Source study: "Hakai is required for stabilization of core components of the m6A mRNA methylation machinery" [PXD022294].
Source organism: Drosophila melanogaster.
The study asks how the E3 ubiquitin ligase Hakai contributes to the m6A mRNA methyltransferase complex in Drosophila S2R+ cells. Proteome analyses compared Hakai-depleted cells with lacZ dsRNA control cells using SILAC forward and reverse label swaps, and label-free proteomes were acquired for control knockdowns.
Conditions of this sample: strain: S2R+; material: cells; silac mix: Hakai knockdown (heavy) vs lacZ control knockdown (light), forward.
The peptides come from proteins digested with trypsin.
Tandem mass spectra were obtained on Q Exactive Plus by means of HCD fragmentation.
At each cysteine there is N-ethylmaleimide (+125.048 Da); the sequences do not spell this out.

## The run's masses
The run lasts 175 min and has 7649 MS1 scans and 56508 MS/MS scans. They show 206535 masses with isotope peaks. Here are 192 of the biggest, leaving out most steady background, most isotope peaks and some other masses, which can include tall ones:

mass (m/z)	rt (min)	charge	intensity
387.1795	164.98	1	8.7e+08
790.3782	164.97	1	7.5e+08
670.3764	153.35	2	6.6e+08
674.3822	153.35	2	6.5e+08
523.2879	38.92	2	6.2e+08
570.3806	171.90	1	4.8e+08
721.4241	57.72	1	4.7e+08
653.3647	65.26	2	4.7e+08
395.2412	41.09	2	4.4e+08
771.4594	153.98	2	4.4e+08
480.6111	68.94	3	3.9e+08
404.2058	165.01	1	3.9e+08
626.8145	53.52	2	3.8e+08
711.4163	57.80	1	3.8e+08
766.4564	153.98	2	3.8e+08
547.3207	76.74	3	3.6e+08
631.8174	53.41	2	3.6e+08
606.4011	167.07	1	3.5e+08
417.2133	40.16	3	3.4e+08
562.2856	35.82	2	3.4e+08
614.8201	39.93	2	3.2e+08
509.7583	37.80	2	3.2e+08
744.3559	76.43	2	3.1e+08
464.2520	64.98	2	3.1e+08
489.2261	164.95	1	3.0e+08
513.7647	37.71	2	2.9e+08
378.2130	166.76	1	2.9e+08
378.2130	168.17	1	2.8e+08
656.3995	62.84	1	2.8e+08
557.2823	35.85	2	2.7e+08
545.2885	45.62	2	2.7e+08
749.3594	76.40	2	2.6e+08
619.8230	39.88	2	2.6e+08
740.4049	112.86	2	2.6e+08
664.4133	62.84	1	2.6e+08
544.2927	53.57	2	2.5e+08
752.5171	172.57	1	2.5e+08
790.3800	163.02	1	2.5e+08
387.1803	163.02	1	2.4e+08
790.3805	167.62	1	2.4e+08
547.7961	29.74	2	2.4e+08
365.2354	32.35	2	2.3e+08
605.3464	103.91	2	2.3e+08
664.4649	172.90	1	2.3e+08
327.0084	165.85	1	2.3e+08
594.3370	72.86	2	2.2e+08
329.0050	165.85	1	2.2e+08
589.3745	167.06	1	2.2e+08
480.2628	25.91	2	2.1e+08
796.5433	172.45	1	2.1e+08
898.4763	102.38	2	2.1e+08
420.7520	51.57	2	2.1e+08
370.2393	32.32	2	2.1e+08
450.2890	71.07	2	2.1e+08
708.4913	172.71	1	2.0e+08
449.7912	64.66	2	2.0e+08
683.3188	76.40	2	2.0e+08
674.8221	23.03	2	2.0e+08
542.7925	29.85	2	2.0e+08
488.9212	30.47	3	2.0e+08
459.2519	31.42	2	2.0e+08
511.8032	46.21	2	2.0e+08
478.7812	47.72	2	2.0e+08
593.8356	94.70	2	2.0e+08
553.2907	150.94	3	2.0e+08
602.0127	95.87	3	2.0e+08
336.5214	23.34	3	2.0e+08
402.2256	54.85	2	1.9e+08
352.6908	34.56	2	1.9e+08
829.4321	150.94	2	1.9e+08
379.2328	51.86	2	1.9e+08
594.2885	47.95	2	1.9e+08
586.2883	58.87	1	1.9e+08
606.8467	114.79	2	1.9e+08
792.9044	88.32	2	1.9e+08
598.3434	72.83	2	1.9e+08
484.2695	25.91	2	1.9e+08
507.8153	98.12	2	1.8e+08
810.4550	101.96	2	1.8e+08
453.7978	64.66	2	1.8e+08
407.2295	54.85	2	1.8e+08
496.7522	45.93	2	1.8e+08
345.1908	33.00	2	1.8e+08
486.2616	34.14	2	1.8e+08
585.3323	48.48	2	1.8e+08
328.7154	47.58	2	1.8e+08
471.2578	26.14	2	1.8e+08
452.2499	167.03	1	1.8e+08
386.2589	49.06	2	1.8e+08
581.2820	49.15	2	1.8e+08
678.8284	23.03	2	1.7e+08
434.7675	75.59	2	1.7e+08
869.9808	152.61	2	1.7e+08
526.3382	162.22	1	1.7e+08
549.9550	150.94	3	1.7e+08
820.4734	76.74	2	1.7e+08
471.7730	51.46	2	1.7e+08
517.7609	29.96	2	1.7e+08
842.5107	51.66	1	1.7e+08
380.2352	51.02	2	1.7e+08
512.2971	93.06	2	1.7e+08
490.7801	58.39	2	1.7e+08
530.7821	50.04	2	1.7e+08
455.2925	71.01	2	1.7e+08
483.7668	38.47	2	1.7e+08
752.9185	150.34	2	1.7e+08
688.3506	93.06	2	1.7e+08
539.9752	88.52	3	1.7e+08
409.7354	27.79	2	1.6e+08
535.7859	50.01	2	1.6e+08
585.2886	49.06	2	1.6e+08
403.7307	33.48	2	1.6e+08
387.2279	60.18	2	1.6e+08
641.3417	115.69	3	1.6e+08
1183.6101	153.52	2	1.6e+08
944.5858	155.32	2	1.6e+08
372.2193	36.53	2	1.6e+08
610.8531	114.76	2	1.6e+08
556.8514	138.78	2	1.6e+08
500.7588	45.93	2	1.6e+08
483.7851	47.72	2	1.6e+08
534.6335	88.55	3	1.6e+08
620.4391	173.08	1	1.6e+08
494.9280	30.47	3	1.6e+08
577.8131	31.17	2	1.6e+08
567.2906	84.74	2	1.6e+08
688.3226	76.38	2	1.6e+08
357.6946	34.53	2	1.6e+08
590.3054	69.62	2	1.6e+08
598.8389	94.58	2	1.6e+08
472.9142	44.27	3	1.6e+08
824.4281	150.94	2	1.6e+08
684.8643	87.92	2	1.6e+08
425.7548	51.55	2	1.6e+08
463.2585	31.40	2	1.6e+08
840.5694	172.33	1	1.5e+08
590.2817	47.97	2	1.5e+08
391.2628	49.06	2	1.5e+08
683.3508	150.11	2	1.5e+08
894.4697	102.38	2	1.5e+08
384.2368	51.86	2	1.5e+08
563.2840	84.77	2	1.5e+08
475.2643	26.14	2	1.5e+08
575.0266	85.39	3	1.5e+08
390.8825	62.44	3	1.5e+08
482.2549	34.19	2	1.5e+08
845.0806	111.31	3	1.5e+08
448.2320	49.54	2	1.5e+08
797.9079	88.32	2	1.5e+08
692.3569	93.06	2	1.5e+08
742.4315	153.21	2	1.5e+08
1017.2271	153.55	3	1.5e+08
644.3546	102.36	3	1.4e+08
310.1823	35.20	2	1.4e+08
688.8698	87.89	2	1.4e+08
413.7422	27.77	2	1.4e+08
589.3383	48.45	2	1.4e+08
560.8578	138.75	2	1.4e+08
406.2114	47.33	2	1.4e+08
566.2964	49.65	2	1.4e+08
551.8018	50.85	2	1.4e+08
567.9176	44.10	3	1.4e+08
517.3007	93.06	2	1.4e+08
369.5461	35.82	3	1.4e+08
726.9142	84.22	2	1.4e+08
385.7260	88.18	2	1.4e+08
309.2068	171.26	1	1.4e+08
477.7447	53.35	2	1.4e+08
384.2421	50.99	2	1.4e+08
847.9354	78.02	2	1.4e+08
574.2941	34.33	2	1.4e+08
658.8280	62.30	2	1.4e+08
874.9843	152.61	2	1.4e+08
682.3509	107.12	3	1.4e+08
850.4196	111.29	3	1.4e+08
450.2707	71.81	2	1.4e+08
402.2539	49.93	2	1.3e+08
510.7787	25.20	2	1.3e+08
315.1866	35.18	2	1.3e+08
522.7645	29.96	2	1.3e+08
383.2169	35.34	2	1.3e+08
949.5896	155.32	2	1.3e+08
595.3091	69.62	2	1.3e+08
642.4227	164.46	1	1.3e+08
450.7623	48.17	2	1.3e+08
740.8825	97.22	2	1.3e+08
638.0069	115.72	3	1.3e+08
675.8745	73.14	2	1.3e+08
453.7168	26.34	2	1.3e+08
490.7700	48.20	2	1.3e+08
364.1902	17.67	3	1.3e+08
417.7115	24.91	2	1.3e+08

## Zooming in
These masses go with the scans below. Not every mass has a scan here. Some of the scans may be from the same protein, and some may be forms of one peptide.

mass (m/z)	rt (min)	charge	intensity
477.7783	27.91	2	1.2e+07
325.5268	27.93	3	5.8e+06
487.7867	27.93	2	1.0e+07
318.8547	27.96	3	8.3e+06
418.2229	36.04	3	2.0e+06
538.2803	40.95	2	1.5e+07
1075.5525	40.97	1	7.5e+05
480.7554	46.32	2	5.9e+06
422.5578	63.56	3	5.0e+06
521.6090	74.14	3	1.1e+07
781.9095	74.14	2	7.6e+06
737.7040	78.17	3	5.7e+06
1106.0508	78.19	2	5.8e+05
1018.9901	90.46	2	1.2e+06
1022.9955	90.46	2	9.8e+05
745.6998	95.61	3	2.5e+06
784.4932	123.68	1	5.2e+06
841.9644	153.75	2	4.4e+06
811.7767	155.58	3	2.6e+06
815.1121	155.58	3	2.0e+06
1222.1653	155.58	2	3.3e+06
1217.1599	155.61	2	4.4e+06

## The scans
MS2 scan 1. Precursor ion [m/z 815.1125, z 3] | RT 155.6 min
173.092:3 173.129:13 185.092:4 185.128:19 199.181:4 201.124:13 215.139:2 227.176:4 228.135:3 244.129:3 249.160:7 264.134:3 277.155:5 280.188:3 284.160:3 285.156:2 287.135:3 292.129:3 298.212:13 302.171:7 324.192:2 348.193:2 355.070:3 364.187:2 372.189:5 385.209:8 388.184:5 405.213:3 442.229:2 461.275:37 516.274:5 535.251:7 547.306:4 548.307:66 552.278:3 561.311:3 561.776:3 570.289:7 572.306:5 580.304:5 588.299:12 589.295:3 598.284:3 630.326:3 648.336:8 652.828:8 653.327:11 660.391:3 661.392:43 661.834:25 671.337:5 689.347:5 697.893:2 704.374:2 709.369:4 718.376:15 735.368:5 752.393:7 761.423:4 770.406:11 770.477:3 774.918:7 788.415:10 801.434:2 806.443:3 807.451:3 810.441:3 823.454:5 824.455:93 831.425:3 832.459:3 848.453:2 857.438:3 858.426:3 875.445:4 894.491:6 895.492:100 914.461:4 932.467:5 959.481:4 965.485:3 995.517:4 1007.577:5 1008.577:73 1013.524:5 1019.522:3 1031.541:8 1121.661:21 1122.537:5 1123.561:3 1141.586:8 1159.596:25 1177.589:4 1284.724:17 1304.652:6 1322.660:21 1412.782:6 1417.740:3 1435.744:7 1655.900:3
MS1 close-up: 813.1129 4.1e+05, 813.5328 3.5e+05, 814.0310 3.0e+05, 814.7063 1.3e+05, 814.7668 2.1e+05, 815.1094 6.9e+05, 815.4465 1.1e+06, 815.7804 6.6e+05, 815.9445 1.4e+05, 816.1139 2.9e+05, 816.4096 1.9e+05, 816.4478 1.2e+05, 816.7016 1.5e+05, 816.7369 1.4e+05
Marked peaks: y1 +R[Label:13C(6)15N(4)] 185.128; y2 +I 298.212; y3 +Y 461.275; y4 +S 548.307; y5 +L 661.392; y6 +Y 824.455; y7 +A 895.492; y8 +L 1008.577; y9 +L 1121.661; y10 +Y 1284.724; y11 +Q 1412.782; y14 +SGV 1655.900; b2 +SL 201.124; b3 +T 302.171; b6 +TGQ 588.299; b7 +T 689.347; b8 +V 788.415; b9 +S 875.445; b10 +G 932.467; b11 +V 1031.541; b12 +Q 1159.596; b13 +Y 1322.660; b14 +L 1435.744; y6-H2O 806.443; y11-H2O^2+ 697.893; b3-H2O 284.160; b4-H2O 385.209; b5-H2O 442.229; b6-H2O 570.289; b7-H2O 671.337; b8-H2O 770.406; b9-H2O 857.438; b9-NH3 858.426; b10-H2O 914.461; b11-H2O 1013.524; b12-H2O 1141.586; b13-H2O 1304.652; b14-H2O 1417.740; a2 173.129; int. LL-CO 199.181; int. LT 215.139; int. LL 227.176; int. VQ 228.135; int. VSG 244.129; int. YL-CO 249.160; int. QY-CO 264.134; int. YL 277.155; int. GVQ 285.156; int. TGQ 287.135; int. QY 292.129; int. LAY 348.193; int. YLS 364.187; int. SGVQ 372.189; int. TTGQ 388.184; int. QYL 405.213
First choice: SLTTGQTVSGVQYLLAYLSYIR[Label:13C(6)15N(4)]
Chance of being right: 99%
Protein: Signal recognition particle subunit SRP68 (Srp68, Q9VSS2)

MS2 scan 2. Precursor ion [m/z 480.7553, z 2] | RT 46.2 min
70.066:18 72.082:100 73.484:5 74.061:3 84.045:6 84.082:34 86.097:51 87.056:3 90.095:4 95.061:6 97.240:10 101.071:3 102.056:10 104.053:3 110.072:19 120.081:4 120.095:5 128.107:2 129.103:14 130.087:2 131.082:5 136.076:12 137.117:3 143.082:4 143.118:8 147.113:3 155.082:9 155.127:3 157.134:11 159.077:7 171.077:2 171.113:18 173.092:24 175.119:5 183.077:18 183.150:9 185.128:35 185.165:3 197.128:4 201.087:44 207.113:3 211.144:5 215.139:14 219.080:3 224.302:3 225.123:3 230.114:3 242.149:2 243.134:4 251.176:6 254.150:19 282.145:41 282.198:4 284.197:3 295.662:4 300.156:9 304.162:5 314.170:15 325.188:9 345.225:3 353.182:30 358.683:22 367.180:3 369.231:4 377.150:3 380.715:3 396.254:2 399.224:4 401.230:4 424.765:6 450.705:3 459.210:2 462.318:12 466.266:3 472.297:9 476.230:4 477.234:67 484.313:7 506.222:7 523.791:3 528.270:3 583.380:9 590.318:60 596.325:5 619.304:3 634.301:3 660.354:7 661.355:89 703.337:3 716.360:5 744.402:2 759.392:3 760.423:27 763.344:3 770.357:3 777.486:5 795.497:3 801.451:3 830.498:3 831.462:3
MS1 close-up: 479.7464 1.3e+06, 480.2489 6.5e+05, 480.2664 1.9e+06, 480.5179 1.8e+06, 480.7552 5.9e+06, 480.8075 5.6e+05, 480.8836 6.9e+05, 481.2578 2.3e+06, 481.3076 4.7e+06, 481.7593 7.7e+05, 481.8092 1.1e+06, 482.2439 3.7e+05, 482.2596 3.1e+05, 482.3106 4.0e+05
Marked peaks: y1 +R[Label:13C(6)15N(4)] 185.128; y2 +E 314.170; y3 +Y 477.234; y4 +L 590.318; y4^2+ 295.662; y5 +A 661.355; y6 +V 760.423; y6^2+ 380.715; y7 +A 831.462; b2 +EA 201.087; b3 +V 300.156; b2-H2O 183.077; b3-H2O 282.145; b4-H2O 353.182; b5-H2O 466.266; a1 102.056; a2 173.092; int. AV-CO 143.118; int. AV 171.113; int. AVA 242.149; int. VAL 284.197; imm V 72.082; imm E-H2O 84.045; imm L/I 86.097; imm Y 136.076
First choice: EAVALYER[Label:13C(6)15N(4)]
Chance of being right: 99%
Protein: Signal recognition particle subunit SRP68 (Srp68, Q9VSS2)

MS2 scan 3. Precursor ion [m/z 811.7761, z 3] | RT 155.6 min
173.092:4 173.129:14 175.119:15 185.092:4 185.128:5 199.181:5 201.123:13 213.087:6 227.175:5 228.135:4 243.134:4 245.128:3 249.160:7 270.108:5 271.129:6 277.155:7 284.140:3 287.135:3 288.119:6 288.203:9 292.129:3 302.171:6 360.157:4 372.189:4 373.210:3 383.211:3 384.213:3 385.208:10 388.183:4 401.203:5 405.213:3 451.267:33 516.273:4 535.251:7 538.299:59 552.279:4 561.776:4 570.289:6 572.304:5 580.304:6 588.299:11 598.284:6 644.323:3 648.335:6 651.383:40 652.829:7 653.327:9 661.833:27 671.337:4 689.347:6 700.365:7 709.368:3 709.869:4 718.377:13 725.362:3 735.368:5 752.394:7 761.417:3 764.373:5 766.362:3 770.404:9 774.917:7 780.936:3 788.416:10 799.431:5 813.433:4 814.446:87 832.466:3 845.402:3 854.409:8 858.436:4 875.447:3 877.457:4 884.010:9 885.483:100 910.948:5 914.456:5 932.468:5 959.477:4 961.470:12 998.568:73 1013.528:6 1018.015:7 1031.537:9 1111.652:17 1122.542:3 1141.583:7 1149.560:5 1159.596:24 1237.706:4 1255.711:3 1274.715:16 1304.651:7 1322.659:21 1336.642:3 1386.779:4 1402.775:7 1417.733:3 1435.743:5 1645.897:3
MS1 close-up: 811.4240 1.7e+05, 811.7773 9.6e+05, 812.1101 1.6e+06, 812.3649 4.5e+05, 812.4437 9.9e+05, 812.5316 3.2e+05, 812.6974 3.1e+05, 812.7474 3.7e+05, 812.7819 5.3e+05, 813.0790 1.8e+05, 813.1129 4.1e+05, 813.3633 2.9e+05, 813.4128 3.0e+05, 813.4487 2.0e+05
Against scan 1, the neutral mass is about 10.01 Da lighter. Recurring here: scan 1's b7, b8, b9, b10, b11, b12, b13 and b14. Moved by the same mass: that scan's y1 to 175.119, y2 to 288.203, y3 to 451.267, y4 to 538.299, y5 to 651.383.
Marked peaks: y1 +R 175.119; y2 +I 288.203; y3 +Y 451.267; y4 +S 538.299; y5 +L 651.383; y6 +Y 814.446; y7 +A 885.483; y8 +L 998.568; y9 +L 1111.652; y10 +Y 1274.715; y11 +Q 1402.775; y14 +SGV 1645.897; b2 +SL 201.123; b3 +T 302.171; b6 +TGQ 588.299; b7 +T 689.347; b8 +V 788.416; b9 +S 875.447; b10 +G 932.468; b11 +V 1031.537; b12 +Q 1159.596; b13 +Y 1322.659; b14 +L 1435.743; b4-H2O 385.208; b6-H2O 570.289; b7-H2O 671.337; b8-H2O 770.404; b10-H2O 914.456; b11-H2O 1013.528; b12-H2O 1141.583; b13-H2O 1304.651; b14-H2O 1417.733; a2 173.129; int. LA 185.128; int. LL-CO 199.181; int. LL 227.175; int. VQ 228.135; int. YL-CO 249.160; int. YL 277.155; int. TGQ 287.135; int. QY 292.129; int. SGVQ 372.189; int. LTTG 373.210; int. TTGQ 388.183; int. QYL 405.213
First choice: SLTTGQTVSGVQYLLAYLSYIR
Chance of being right: 99%
Protein: Signal recognition particle subunit SRP68 (Srp68, Q9VSS2)

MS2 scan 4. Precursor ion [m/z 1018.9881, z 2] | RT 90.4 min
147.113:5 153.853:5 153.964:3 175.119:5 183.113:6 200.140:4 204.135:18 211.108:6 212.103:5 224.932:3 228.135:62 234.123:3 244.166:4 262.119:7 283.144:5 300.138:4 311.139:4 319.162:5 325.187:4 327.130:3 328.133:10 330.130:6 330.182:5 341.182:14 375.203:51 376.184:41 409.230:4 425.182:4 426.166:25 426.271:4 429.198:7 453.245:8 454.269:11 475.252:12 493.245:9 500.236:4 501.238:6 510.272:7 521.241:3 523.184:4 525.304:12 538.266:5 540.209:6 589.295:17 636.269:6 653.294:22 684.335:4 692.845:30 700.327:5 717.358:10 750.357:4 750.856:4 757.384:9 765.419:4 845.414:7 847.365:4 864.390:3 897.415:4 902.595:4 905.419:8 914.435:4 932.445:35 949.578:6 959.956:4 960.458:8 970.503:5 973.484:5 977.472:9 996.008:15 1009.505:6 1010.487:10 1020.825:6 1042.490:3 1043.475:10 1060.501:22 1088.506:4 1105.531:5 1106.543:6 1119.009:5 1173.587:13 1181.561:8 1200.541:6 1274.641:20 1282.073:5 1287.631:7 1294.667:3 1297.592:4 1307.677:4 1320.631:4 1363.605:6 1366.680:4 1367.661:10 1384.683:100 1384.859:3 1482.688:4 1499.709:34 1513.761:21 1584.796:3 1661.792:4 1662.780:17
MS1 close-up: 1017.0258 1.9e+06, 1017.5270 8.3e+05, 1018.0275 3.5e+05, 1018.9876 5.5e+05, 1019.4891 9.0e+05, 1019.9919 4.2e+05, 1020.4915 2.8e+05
Marked peaks: y1 +K 147.113; y2 +G 204.135; y3 +D 319.162; y4 +G 376.184; y5 +V 475.252; y6 +N 589.295; y7 +Q 717.358; y8 +Q 845.414; y9 +S 932.445; y10 +Q 1060.501; y11 +L 1173.587; y12 +N 1287.631; y13 +P 1384.683; y13^2+ 692.845; y14 +D 1499.709; y15 +Y 1662.780; y16^2+ +F 905.419; b2 +LN 228.135; b3 +F 375.203; b4 +Y 538.266; b5 +D 653.294; b7 +PN 864.390; b8 +L 977.472; b9 +Q 1105.531; b11 +SQ 1320.631; b14 +QNV 1661.792; y7-NH3 700.327; y9-H2O 914.435; y10-H2O 1042.490; y10-NH3 1043.475; y13-H2O 1366.680; y13-NH3 1367.661; y13-NH3^2+ 684.335; y14-NH3 1482.688; b2-NH3 211.108; b4-NH3 521.241; b5-NH3 636.269; b7-NH3 847.365; b9-NH3 1088.506; a2 200.140; a4 510.272; int. PN 212.103; int. NF-CO 234.123; int. NF 262.119; int. FY-CO 283.144; int. FY 311.139; int. PNL 325.187; int. DPN 327.130; int. NFY 425.182; int. FYD 426.166; int. PNLQ 453.245; int. NFYD 540.209; b9 iso1 1106.543
First choice: LNFYDPNLQSQQNVGDGK
Chance of being right: 99%
Protein: Signal recognition particle subunit SRP68 (Srp68, Q9VSS2)

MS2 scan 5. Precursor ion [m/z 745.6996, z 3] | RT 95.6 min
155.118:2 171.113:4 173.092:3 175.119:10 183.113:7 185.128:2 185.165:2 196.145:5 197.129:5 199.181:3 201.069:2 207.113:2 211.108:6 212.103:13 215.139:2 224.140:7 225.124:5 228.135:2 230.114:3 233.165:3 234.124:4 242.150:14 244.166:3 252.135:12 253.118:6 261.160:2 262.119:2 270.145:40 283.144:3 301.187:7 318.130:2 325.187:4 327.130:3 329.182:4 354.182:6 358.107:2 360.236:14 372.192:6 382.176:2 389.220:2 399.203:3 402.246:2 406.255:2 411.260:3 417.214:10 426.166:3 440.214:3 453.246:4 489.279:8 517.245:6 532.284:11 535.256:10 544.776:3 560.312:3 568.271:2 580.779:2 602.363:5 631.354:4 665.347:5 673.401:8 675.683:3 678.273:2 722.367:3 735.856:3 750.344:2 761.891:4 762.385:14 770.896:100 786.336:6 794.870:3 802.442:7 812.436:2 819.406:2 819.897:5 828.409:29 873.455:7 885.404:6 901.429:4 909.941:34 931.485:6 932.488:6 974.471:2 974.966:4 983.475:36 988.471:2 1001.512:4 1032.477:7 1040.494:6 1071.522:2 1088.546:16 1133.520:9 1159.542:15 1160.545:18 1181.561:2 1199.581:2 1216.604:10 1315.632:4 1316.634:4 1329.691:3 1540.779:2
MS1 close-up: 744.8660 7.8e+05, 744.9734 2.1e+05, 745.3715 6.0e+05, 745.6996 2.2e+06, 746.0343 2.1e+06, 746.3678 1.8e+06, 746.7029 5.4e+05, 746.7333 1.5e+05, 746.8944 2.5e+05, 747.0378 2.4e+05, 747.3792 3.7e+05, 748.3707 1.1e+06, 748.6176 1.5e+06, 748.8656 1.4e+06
Marked peaks: y1 +R 175.119; y3 +GK 360.236; y5 +GD 532.284; y6 +V 631.354; y8 +QN 873.455; y9 +Q 1001.512; y10 +S 1088.546; y10^2+ 544.776; y11 +Q 1216.604; y12 +L 1329.691; y12^2+ 665.347; y13^2+ +N 722.367; y14 +P 1540.779; y14^2+ 770.896; y15^2+ +D 828.409; y16^2+ +Y 909.941; y17^2+ +F 983.475; y18^2+ +N 1040.494; b2 +[Acetyl]-LN 270.145; b3 +F 417.214; y10-NH3 1071.522; y11-NH3 1199.581; y14-H2O^2+ 761.891; y14-NH3^2+ 762.385; y15-H2O^2+ 819.406; y15-NH3^2+ 819.897; y16-NH3^2+ 901.429; y17-H2O^2+ 974.471; y17-NH3^2+ 974.966; b2-H2O 252.135; b2-NH3 253.118; b3-H2O 399.203; b5-NH3 678.273; a2 242.150; a3 389.220; int. PN 212.103; int. NL 228.135; int. NF-CO 234.124; int. NF 262.119; int. PNL 325.187; int. DPN 327.130; int. LQS 329.182; int. FYD 426.166; int. DPNL 440.214; int. PNLQ 453.246
First choice: [Acetyl]-LNFYDPNLQSQQNVGDGKR
Chance of being right: 65%
Other candidates: another sequence or form - 35%
Protein: Signal recognition particle subunit SRP68 (Srp68, Q9VSS2), if the peptide is right

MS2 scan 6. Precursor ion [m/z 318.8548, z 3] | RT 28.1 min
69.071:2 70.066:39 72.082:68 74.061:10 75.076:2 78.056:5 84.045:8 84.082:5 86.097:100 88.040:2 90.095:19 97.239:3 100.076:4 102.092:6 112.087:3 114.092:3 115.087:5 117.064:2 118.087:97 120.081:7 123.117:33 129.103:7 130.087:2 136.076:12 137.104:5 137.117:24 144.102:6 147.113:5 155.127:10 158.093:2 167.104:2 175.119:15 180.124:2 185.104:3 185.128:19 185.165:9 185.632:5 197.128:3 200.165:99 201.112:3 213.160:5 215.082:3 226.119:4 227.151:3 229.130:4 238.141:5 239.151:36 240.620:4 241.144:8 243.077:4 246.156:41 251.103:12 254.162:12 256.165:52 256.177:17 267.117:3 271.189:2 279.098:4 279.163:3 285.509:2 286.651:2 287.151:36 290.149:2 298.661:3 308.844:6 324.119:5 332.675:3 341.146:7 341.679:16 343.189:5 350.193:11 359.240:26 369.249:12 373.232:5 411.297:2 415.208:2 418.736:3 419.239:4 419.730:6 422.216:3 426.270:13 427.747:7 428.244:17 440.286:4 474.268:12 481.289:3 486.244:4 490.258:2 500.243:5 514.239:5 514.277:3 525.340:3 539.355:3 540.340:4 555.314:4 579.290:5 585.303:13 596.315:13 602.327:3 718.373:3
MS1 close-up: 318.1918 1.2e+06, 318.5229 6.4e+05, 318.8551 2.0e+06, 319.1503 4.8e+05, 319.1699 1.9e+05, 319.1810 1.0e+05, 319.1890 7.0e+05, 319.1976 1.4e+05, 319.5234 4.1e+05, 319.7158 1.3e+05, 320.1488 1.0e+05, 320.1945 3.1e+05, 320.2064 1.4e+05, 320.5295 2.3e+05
Marked peaks: y1 +R 175.119; y2 +A 246.156; y3 +L 359.240; y3^2+ 180.124; y4 +D 474.268; y5 +Q 602.327; y6^2+ +P 350.193; y7^2+ +R 428.244; b2 +VR 256.177; b4 +PQ 481.289; b5 +D 596.315; b5^2+ 298.661; y1-NH3 158.093; y2-NH3 229.130; y5-NH3 585.303; y6-NH3^2+ 341.679; y7-H2O^2+ 419.239; y7-NH3^2+ 419.730; b2-NH3 239.151; b5-NH3 579.290; b5-NH3^2+ 290.149; int. LA 185.128; int. PQ 226.119; int. RP 254.162; int. PQD 341.146; imm P 70.066; imm V 72.082; imm Q-NH3 84.045; imm L/I 86.097; imm D 88.040; imm R-NH3 112.087
First choice: VRPQDLAR
Chance of being right: 99%
Protein: Signal recognition particle subunit SRP68 (Srp68, Q9VSS2)

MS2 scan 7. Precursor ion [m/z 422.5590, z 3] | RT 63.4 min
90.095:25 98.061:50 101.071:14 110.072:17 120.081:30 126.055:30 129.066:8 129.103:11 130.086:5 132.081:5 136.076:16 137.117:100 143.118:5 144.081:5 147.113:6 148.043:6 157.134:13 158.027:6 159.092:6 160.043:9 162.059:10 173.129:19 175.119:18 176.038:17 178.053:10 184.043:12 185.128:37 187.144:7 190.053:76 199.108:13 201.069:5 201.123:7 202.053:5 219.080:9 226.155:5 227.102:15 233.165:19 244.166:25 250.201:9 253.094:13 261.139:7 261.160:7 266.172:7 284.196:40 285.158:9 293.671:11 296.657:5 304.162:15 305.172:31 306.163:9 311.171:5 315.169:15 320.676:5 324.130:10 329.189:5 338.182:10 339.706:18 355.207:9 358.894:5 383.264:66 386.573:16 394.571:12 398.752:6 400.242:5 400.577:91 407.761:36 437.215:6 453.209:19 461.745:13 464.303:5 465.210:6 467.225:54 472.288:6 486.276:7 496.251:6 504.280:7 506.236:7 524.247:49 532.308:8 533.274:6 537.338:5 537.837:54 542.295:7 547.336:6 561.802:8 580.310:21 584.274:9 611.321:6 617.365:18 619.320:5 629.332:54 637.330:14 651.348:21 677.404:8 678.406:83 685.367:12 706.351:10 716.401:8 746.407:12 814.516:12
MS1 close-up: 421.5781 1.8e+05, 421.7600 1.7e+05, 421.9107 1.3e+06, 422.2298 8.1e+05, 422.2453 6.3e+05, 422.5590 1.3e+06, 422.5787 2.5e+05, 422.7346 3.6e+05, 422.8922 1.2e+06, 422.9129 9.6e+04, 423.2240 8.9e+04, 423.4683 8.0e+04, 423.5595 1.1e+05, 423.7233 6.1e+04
Marked peaks: y1 +R 175.119; y2 +E 304.162; y3 +Y 467.225; y4 +L 580.310; y5 +A 651.348; b6 685.367; imm Y 136.076; imm W 159.092
First choice: WKEAVALYER at M+1
Chance of being right: 45%
Other candidates: another sequence or form - 55%
Protein: Signal recognition particle subunit SRP68 (Srp68, Q9VSS2), if the peptide is right

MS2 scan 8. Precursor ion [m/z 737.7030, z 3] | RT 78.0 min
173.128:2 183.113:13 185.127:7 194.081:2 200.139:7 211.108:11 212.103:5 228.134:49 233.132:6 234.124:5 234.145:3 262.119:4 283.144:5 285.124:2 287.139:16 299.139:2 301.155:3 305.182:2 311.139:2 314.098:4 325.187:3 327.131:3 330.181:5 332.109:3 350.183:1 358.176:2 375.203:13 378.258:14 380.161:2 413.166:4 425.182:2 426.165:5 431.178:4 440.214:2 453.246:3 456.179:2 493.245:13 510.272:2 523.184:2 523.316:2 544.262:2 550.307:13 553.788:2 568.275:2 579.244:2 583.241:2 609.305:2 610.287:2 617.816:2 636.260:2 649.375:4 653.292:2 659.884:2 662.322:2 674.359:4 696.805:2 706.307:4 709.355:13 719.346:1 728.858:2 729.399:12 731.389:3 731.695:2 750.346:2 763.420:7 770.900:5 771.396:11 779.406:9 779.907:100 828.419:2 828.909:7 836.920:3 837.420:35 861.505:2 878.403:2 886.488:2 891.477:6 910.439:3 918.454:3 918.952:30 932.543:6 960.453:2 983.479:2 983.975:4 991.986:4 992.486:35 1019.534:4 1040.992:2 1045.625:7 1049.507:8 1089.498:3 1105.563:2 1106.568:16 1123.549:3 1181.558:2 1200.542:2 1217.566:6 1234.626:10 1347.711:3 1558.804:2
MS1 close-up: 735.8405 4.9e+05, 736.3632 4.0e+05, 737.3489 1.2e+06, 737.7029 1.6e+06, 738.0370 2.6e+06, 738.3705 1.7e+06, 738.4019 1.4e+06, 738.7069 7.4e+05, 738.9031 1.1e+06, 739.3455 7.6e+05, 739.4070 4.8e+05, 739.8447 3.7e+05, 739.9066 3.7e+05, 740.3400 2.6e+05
Relative to scan 4, this peptide measures about 174.13 Da heavier. The peaks in common include scan 4's b2, b3 and b5. Shifted by that mass: scan 4's y2 to 378.258 (y3 here), y4 to 550.307 (y5 here), y5 to 649.375 (y6 here), y6 to 763.420 (y7 here), y7 to 891.477 (y8 here).
Marked peaks: y1 +R[Label:13C(6)15N(4)] 185.127; y3 +GK[Label:13C(6)15N(2)] 378.258; y5 +GD 550.307; y6 +V 649.375; y6^2+ 325.187; y7 +N 763.420; y8 +Q 891.477; y9 +Q 1019.534; y9^2+ 510.272; y10 +S 1106.568; y10^2+ 553.788; y11 +Q 1234.626; y11^2+ 617.816; y12 +L 1347.711; y12^2+ 674.359; y14 +PN 1558.804; y14^2+ 779.907; y15^2+ +D 837.420; y16^2+ +Y 918.952; y17^2+ +F 992.486; y18^2+ +N 1049.507; b2 +LN 228.134; b3 +F 375.203; b5 +YD 653.292; b6 +P 750.346; y11-NH3^2+ 609.305; y14-H2O^2+ 770.900; y14-NH3^2+ 771.396; y15-H2O^2+ 828.419; y15-NH3^2+ 828.909; y16-NH3^2+ 910.439; y17-H2O^2+ 983.479; y17-NH3^2+ 983.975; y18-NH3^2+ 1040.992; b2-NH3 211.108; b3-NH3 358.176; b5-NH3 636.260; b8-NH3 960.453; a2 200.139; parent-H2O^3+ 731.695; int. PN 212.103; int. NF-CO 234.124; int. NF 262.119; int. FY-CO 283.144; int. FY 311.139; int. DPN 327.131; int. NFY 425.182; int. FYD 426.165; int. DPNL 440.214; int. PNLQ 453.246
First choice: LNFYDPNLQSQQNVGDGK[Label:13C(6)15N(2)]R[Label:13C(6)15N(4)]
Chance of being right: 99%
Protein: Signal recognition particle subunit SRP68 (Srp68, Q9VSS2)

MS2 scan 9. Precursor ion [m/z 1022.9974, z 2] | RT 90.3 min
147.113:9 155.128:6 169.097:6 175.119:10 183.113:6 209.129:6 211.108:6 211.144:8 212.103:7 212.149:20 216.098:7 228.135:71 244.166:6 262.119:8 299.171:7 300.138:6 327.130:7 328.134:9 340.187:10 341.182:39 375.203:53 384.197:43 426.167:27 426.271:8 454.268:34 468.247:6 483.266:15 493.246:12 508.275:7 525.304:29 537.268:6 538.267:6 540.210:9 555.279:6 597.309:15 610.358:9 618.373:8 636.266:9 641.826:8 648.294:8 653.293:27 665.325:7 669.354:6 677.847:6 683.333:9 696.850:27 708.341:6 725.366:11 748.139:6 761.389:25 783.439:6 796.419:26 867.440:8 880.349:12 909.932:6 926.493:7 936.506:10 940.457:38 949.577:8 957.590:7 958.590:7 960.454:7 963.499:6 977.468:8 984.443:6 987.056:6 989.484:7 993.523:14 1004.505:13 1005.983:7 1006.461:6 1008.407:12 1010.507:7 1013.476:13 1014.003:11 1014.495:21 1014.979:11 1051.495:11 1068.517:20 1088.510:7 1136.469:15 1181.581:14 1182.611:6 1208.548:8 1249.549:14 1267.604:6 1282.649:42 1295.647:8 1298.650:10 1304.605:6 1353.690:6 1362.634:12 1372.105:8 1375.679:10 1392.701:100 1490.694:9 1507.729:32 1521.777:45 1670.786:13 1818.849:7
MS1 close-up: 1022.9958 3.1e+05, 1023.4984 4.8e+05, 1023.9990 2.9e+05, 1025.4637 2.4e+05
Against scan 4, the neutral mass is about 8.02 Da heavier. Recurring here: that scan's b2, b3, b4, b5 and b8. Shifted by that mass: scan 4's y1 to 155.128, y2 to 212.149, y4 to 384.197, y5 to 483.266, y6 to 597.309.
Marked peaks: y1 +K[Label:13C(6)15N(2)] 155.128; y2 +G 212.149; y4 +GD 384.197; y5 +V 483.266; y6 +N 597.309; y7 +Q 725.366; y9 +SQ 940.457; y10 +Q 1068.517; y12 +NL 1295.647; y13 +P 1392.701; y13^2+ 696.850; y14 +D 1507.729; y15 +Y 1670.786; b2 +LN 228.135; b3 +F 375.203; b4 +Y 538.267; b5 +D 653.293; b8 +PNL 977.468; y7-NH3 708.341; y10-NH3 1051.495; y13-NH3 1375.679; y14-NH3 1490.694; b2-NH3 211.108; b5-NH3 636.266; b8-NH3 960.454; b9-NH3 1088.510; int. PN 212.103; int. QS 216.098; int. NF 262.119; int. DPN 327.130; int. FYD 426.167; int. NFYD 540.210
First choice: LNFYDPNLQSQQNVGDGK[Label:13C(6)15N(2)]
Chance of being right: 99%
Protein: Signal recognition particle subunit SRP68 (Srp68, Q9VSS2)

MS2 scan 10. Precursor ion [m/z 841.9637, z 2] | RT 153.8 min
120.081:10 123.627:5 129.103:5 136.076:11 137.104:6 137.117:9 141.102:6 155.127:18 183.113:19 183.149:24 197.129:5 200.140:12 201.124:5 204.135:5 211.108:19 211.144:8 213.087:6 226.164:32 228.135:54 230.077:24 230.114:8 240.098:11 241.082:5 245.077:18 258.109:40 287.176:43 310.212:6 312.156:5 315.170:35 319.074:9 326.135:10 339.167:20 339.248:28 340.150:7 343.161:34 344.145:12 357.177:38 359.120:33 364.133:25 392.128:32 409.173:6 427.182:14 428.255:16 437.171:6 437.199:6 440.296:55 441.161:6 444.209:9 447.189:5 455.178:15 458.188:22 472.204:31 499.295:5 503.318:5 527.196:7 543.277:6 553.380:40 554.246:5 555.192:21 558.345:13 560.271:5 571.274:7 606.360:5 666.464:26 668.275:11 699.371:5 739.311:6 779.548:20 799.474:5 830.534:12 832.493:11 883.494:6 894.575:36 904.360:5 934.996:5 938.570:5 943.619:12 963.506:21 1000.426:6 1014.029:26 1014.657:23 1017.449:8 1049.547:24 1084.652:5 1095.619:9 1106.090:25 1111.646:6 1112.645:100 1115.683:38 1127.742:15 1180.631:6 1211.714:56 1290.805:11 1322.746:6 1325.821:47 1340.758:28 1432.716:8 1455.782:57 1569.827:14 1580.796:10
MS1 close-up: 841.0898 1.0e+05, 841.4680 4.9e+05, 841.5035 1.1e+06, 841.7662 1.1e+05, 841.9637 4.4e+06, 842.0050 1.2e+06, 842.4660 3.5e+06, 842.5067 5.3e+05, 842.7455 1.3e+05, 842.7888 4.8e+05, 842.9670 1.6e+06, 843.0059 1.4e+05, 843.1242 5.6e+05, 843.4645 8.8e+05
Marked peaks: y4 503.318; y7 +TLI 830.534; y8 +L 943.619; y9 +A 1014.657; y10 +I 1127.742; y11 +Y 1290.805; b2 +CY 392.128; b3 +Y 555.192; b4 +I 668.275; b5 +A 739.311; y1-H2O 129.103; a2 364.133; a3 527.196; imm Y 136.076
First choice: CYYIALTLIDIKK at M+1
Chance of being right: 60%
Other candidates: another sequence or form - 40%
Protein: Signal recognition particle subunit SRP68 (Srp68, Q9VSS2), if the peptide is right

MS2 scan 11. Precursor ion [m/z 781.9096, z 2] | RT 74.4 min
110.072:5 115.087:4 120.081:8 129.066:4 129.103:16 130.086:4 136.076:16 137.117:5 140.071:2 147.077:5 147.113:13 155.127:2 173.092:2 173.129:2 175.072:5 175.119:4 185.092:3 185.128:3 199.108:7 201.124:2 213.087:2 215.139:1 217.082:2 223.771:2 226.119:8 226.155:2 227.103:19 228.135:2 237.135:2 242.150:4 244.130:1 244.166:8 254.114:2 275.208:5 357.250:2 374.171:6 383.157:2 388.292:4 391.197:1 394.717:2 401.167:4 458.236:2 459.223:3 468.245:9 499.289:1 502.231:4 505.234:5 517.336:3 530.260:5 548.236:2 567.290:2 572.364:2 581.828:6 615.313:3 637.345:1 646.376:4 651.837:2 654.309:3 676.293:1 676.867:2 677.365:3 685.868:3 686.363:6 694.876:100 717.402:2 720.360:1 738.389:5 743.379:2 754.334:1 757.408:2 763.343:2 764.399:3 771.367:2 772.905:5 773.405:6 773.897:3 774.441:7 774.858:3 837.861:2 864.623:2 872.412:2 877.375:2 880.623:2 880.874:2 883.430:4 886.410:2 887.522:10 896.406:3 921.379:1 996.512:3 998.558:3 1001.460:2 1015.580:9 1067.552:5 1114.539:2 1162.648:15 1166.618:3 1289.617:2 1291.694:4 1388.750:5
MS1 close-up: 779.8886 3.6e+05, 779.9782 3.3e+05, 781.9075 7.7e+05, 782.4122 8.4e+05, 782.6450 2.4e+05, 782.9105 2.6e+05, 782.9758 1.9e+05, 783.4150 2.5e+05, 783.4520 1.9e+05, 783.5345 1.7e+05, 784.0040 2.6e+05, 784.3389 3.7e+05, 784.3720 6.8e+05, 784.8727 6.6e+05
Marked peaks: y1 +K 147.113; y2 +K 275.208; y3 +L 388.292; y4 +E 517.336; y5 +E 646.376; y6 +Q 774.441; y7 +L 887.522; y8 +Q 1015.580; y9 +F 1162.648; y9^2+ 581.828; y10 +E 1291.694; y11 +P 1388.750; y11^2+ 694.876; y12^2+ +S 738.389; b2 +SS 175.072; b4 +PE 401.167; b5 +F 548.236; b6 +Q 676.293; y1-H2O 129.103; y1-NH3 130.086; y6-NH3 757.408; y8-NH3 998.558; y8-H2O^2+ 499.289; y10-H2O^2+ 637.345; y11-H2O^2+ 685.868; y11-NH3^2+ 686.363; b3-H2O 254.114; b4-H2O 383.157; b7-H2O 771.367; a2 147.077; a3 244.130; parent-H2O^2+ 772.905; int. SP 185.092; int. PE-CO 199.108; int. PE 227.103; int. QL 242.150; int. PEF 374.171; int. PEFQ 502.231; int. PEFQL 615.313; int. PEFQLQ 743.379; imm F 120.081; parent-H2O^2+ iso1 773.405
First choice: SSPEFQLQEELKK
Chance of being right: 99%
Protein: Signal recognition particle subunit SRP68 (Srp68, Q9VSS2)

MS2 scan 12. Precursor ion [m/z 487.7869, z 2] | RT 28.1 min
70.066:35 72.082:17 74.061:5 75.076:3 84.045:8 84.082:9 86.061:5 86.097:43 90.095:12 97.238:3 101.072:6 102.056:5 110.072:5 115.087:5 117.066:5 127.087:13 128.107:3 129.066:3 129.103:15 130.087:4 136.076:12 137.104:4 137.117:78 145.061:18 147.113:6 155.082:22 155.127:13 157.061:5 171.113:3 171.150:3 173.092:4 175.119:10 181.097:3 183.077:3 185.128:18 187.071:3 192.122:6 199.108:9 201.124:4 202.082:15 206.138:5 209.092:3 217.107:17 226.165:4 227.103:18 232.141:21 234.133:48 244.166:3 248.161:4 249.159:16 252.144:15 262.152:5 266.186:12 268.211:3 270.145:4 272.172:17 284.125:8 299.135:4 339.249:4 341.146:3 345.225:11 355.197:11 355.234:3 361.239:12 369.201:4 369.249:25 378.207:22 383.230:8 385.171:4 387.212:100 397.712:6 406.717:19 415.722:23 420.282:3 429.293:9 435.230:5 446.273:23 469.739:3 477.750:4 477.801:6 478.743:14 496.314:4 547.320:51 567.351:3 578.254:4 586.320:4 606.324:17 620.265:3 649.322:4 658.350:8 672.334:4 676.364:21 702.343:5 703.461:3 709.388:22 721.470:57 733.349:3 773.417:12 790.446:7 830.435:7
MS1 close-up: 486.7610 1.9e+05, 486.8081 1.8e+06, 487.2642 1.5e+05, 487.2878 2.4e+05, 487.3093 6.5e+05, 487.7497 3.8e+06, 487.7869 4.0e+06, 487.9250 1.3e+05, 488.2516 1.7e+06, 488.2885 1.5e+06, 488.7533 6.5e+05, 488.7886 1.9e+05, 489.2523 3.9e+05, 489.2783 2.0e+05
Marked peaks: -
First choice: not identified

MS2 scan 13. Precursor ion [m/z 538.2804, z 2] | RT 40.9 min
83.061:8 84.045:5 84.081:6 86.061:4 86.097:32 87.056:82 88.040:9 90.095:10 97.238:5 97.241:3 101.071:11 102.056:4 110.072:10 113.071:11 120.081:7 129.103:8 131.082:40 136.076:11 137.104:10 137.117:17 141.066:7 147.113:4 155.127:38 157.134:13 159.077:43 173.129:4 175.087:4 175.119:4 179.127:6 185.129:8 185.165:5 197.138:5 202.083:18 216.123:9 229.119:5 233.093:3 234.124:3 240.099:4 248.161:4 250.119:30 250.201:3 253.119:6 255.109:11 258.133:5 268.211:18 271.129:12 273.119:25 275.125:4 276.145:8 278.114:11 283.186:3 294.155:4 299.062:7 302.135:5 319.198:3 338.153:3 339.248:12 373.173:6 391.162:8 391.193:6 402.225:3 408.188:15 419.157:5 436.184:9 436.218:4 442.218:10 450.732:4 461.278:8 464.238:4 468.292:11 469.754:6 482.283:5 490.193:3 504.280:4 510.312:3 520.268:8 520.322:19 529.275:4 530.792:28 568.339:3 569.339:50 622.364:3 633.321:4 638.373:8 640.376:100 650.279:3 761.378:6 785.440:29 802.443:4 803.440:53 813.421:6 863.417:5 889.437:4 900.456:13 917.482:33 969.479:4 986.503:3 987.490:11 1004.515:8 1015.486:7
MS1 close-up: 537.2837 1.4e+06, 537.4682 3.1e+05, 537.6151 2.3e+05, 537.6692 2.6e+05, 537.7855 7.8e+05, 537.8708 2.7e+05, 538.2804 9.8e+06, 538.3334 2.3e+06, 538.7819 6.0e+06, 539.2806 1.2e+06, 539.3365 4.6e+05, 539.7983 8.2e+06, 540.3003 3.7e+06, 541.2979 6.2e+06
Marked peaks: y1 +K[Label:13C(6)15N(2)] 155.127; y2 +L 268.211; y3 +A 339.248; y4 +E 468.292; y5 +T 569.339; y6 +A 640.376; y7 +Y 803.440; y7^2+ 402.225; y8 +N 917.482; y9 +S 1004.515; b2 +AS 159.077; b3 +N 273.119; b4 +Y 436.184; y1-H2O 137.117; y2-H2O 250.201; y6-H2O 622.364; y8-NH3 900.456; y8-NH3^2+ 450.732; y9-H2O 986.503; y9-NH3 987.490; b2-H2O 141.066; b3-H2O 255.109; b4-NH3 419.157; b5-NH3 490.193; a2 131.082; a4 408.188; parent-H2O^2+ 529.275; int. AL-CO 157.134; int. AL 185.129; int. SN 202.083; int. NY-CO 250.119; int. NY 278.114; int. ATE 302.135; int. ATEA 373.173; imm E-H2O 84.045; imm L/I 86.097; imm N 87.056; imm E 102.056; imm Y 136.076
First choice: ASNYATEALK[Label:13C(6)15N(2)]
Chance of being right: 99%
Protein: Signal recognition particle subunit SRP68 (Srp68, Q9VSS2)

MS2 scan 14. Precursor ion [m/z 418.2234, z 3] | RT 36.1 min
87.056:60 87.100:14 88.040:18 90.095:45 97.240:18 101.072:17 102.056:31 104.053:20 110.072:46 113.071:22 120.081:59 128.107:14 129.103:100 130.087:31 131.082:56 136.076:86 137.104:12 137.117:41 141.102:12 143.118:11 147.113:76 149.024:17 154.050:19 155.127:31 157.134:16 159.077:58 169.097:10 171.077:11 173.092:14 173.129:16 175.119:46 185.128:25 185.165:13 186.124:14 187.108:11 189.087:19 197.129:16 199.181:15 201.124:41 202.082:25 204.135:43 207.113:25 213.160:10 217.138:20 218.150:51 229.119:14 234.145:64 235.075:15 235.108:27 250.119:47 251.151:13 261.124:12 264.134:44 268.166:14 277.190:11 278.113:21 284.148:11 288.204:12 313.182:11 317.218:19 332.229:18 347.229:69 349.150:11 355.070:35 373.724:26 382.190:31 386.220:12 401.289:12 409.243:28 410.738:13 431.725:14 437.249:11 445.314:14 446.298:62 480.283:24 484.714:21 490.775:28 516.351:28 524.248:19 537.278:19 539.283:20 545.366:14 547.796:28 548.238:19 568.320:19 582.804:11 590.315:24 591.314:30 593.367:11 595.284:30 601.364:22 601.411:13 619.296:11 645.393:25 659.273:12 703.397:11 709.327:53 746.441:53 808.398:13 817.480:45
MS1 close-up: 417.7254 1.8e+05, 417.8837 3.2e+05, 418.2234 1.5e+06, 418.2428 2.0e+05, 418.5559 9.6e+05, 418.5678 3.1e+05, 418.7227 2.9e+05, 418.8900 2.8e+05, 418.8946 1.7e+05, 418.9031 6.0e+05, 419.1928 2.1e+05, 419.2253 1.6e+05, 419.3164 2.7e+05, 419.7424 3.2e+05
Relative to scan 13, the neutral mass is about 177.10 Da heavier. The peaks in common include that scan's b2. Moved by the same mass: scan 13's y1 to 332.229 (y3 here), y2 to 445.314 (y4 here), y3 to 516.351 (y5 here), y4 to 645.393 (y6 here), y5 to 746.441 (y7 here).
Marked peaks: y1 +K 147.113; y2 +G 204.135; y3 +K 332.229; y4 +L 445.314; y5 +A 516.351; y6 +E 645.393; y7 +T 746.441; y7^2+ 373.724; y8 +A 817.480; y8^2+ 409.243; y9^2+ +Y 490.775; y10^2+ +N 547.796; y11^2+ +S 591.314; b2 +AS 159.077; y1-H2O 129.103; y1-NH3 130.087; y2-H2O 186.124; y2-NH3 187.108; y10-NH3^2+ 539.283; y11-NH3^2+ 582.804; a2 131.082; int. NYA 349.150; imm N 87.056; imm E 102.056; imm Y 136.076
First choice: ASNYATEALKGK
Chance of being right: 99%
Protein: Signal recognition particle subunit SRP68 (Srp68, Q9VSS2)
Probable co-eluting peptide: IHESGANVVLSK (3+), giving y2 234.145; b2 251.151; y3 347.229; y4 446.298; b5 524.248; y5 545.366; b6 595.284; b7 709.327; b8 808.398

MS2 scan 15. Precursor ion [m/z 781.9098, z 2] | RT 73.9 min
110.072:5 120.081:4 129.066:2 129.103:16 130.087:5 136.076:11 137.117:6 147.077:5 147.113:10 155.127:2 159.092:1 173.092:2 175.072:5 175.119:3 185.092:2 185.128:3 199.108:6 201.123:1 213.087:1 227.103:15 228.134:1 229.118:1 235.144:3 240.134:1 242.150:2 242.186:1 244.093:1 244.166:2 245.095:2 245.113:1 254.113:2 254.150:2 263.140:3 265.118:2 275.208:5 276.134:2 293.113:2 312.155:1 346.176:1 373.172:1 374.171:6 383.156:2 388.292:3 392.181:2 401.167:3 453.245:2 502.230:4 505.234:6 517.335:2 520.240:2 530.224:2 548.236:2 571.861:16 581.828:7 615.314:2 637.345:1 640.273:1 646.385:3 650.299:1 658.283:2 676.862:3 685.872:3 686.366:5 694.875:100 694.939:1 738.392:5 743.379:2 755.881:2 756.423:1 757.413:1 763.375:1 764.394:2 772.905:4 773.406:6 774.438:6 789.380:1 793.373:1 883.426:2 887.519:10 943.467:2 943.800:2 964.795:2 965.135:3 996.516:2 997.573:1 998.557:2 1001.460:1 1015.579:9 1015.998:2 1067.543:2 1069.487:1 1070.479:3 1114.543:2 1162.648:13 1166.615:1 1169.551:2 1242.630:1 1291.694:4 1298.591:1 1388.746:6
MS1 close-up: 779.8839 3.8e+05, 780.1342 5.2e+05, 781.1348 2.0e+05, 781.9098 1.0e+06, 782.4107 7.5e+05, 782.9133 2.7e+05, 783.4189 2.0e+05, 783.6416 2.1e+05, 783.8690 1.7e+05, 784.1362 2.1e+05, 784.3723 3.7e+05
The same precursor as scan 11 and at about the same time. Recurring here: scan 11's y7, y8, y9, y9^2+, y10, y11, y11^2+ and y12^2+.
Marked peaks: y1 +K 147.113; y2 +K 275.208; y3 +L 388.292; y4 +E 517.335; y6 +QE 774.438; y7 +L 887.519; y8 +Q 1015.579; y9 +F 1162.648; y9^2+ 581.828; y10 +E 1291.694; y11 +P 1388.746; y11^2+ 694.875; y12^2+ +S 738.392; b2 +SS 175.072; b4 +PE 401.167; b5 +F 548.236; b7 +QL 789.380; y1-H2O 129.103; y1-NH3 130.087; y6-H2O 756.423; y6-NH3 757.413; y8-H2O 997.573; y8-NH3 998.557; y10-H2O^2+ 637.345; y11-H2O^2+ 685.872; y11-NH3^2+ 686.366; b3-H2O 254.113; b4-H2O 383.156; b5-H2O 530.224; b6-H2O 658.283; a2 147.077; a4 373.172; a5 520.240; parent-H2O^2+ 772.905; int. SP 185.092; int. PE-CO 199.108; int. PE 227.103; int. QL 242.150; int. LK 242.186; int. FQ 276.134; int. PEF 374.171; int. PEFQ 502.230; int. PEFQL 615.314; int. PEFQLQ 743.379; imm F 120.081; parent-H2O^2+ iso1 773.406
First choice: SSPEFQLQEELKK
Chance of being right: 99%
Protein: Signal recognition particle subunit SRP68 (Srp68, Q9VSS2)

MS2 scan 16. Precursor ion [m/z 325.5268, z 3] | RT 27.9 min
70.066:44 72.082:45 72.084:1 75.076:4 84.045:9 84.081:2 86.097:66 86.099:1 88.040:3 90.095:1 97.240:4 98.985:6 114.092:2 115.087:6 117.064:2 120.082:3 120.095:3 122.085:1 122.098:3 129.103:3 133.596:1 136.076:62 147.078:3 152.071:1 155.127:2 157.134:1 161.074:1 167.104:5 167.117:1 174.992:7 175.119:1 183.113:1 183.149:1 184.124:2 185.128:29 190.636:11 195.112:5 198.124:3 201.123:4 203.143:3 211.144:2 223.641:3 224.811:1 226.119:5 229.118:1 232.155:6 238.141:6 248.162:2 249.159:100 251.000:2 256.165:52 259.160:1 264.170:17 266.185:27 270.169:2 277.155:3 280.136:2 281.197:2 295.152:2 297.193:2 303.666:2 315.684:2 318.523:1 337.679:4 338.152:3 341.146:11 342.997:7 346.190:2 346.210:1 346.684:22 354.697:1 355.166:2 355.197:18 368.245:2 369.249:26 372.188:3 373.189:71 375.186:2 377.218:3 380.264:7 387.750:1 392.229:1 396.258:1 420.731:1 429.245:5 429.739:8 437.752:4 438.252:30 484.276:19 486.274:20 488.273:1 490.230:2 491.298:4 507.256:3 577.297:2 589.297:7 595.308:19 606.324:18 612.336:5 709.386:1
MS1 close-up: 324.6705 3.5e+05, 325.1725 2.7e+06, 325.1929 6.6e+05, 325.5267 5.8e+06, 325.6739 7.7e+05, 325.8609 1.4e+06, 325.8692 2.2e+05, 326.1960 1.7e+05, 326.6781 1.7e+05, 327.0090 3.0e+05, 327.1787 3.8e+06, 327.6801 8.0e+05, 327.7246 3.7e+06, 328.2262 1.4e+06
Marked peaks: y1 +R[Label:13C(6)15N(4)] 185.128; y2 +A 256.165; y3 +L 369.249; y4 +D 484.276; y5 +Q 612.336; y6 +P 709.386; y6^2+ 355.197; y7^2+ +R[Label:13C(6)15N(4)] 438.252; b2 +VR[Label:13C(6)15N(4)] 266.185; b2^2+ 133.596; b4 +PQ 491.298; b5 +D 606.324; b5^2+ 303.666; y1-H2O 167.117; y5-NH3 595.308; y6-H2O^2+ 346.190; y6-NH3^2+ 346.684; y7-H2O^2+ 429.245; y7-NH3^2+ 429.739; b2-NH3 249.159; b3-NH3 346.210; b5-NH3 589.297; b5-NH3^2+ 295.152; int. PQ-CO 198.124; int. DL-CO 201.123; int. PQ 226.119; int. DL 229.118; int. R[Label:13C(6)15N(4)]P 264.170; int. PQD 341.146; int. R[Label:13C(6)15N(4)]PQ 392.229; int. R[Label:13C(6)15N(4)]PQD 507.256; imm P 70.066; imm V 72.082; imm Q-NH3 84.045; imm L/I 86.097; imm D 88.040
First choice: VR[Label:13C(6)15N(4)]PQDLAR[Label:13C(6)15N(4)]
Chance of being right: 99%
Protein: Signal recognition particle subunit SRP68 (Srp68, Q9VSS2)

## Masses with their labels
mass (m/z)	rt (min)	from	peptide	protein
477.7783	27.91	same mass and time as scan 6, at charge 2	VRPQDLAR	Srp68
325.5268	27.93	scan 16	VR[Label:13C(6)15N(4)]PQDLAR[Label:13C(6)15N(4)]	Srp68
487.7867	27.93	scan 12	not assigned	-
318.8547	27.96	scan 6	VRPQDLAR	Srp68
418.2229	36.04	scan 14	ASNYATEALKGK	Srp68
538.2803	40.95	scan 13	ASNYATEALK[Label:13C(6)15N(2)]	Srp68
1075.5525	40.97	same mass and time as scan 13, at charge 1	ASNYATEALK[Label:13C(6)15N(2)]	Srp68
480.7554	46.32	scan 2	EAVALYER[Label:13C(6)15N(4)]	Srp68
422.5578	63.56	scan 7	WKEAVALYER at M+1 (only a guess)	Srp68, if the peptide is right
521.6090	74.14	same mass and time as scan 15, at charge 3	SSPEFQLQEELKK	Srp68
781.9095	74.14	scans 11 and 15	SSPEFQLQEELKK	Srp68
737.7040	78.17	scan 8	LNFYDPNLQSQQNVGDGK[Label:13C(6)15N(2)]R[Label:13C(6)15N(4)]	Srp68
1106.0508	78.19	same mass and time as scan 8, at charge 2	LNFYDPNLQSQQNVGDGK[Label:13C(6)15N(2)]R[Label:13C(6)15N(4)]	Srp68
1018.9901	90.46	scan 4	LNFYDPNLQSQQNVGDGK	Srp68
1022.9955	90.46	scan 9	LNFYDPNLQSQQNVGDGK[Label:13C(6)15N(2)]	Srp68
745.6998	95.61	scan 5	[Acetyl]-LNFYDPNLQSQQNVGDGKR (uncertain)	Srp68, if the peptide is right
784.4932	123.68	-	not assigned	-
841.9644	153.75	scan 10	CYYIALTLIDIKK at M+1 (uncertain)	Srp68, if the peptide is right
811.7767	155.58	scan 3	SLTTGQTVSGVQYLLAYLSYIR	Srp68
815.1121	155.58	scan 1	SLTTGQTVSGVQYLLAYLSYIR[Label:13C(6)15N(4)]	Srp68
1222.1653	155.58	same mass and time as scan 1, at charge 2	SLTTGQTVSGVQYLLAYLSYIR[Label:13C(6)15N(4)]	Srp68
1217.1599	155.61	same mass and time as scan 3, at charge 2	SLTTGQTVSGVQYLLAYLSYIR	Srp68

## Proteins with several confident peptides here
- Scans 1, 2, 3, 4, 6, 8, 9, 11, 13, 14, 15 and 16: 8 peptides of Signal recognition particle subunit SRP68 (Srp68, Q9VSS2). These scans cover residues 335-356, 373-399 and 454-486 of its 604 residues. Scans 5, 7 and 10 may belong here too.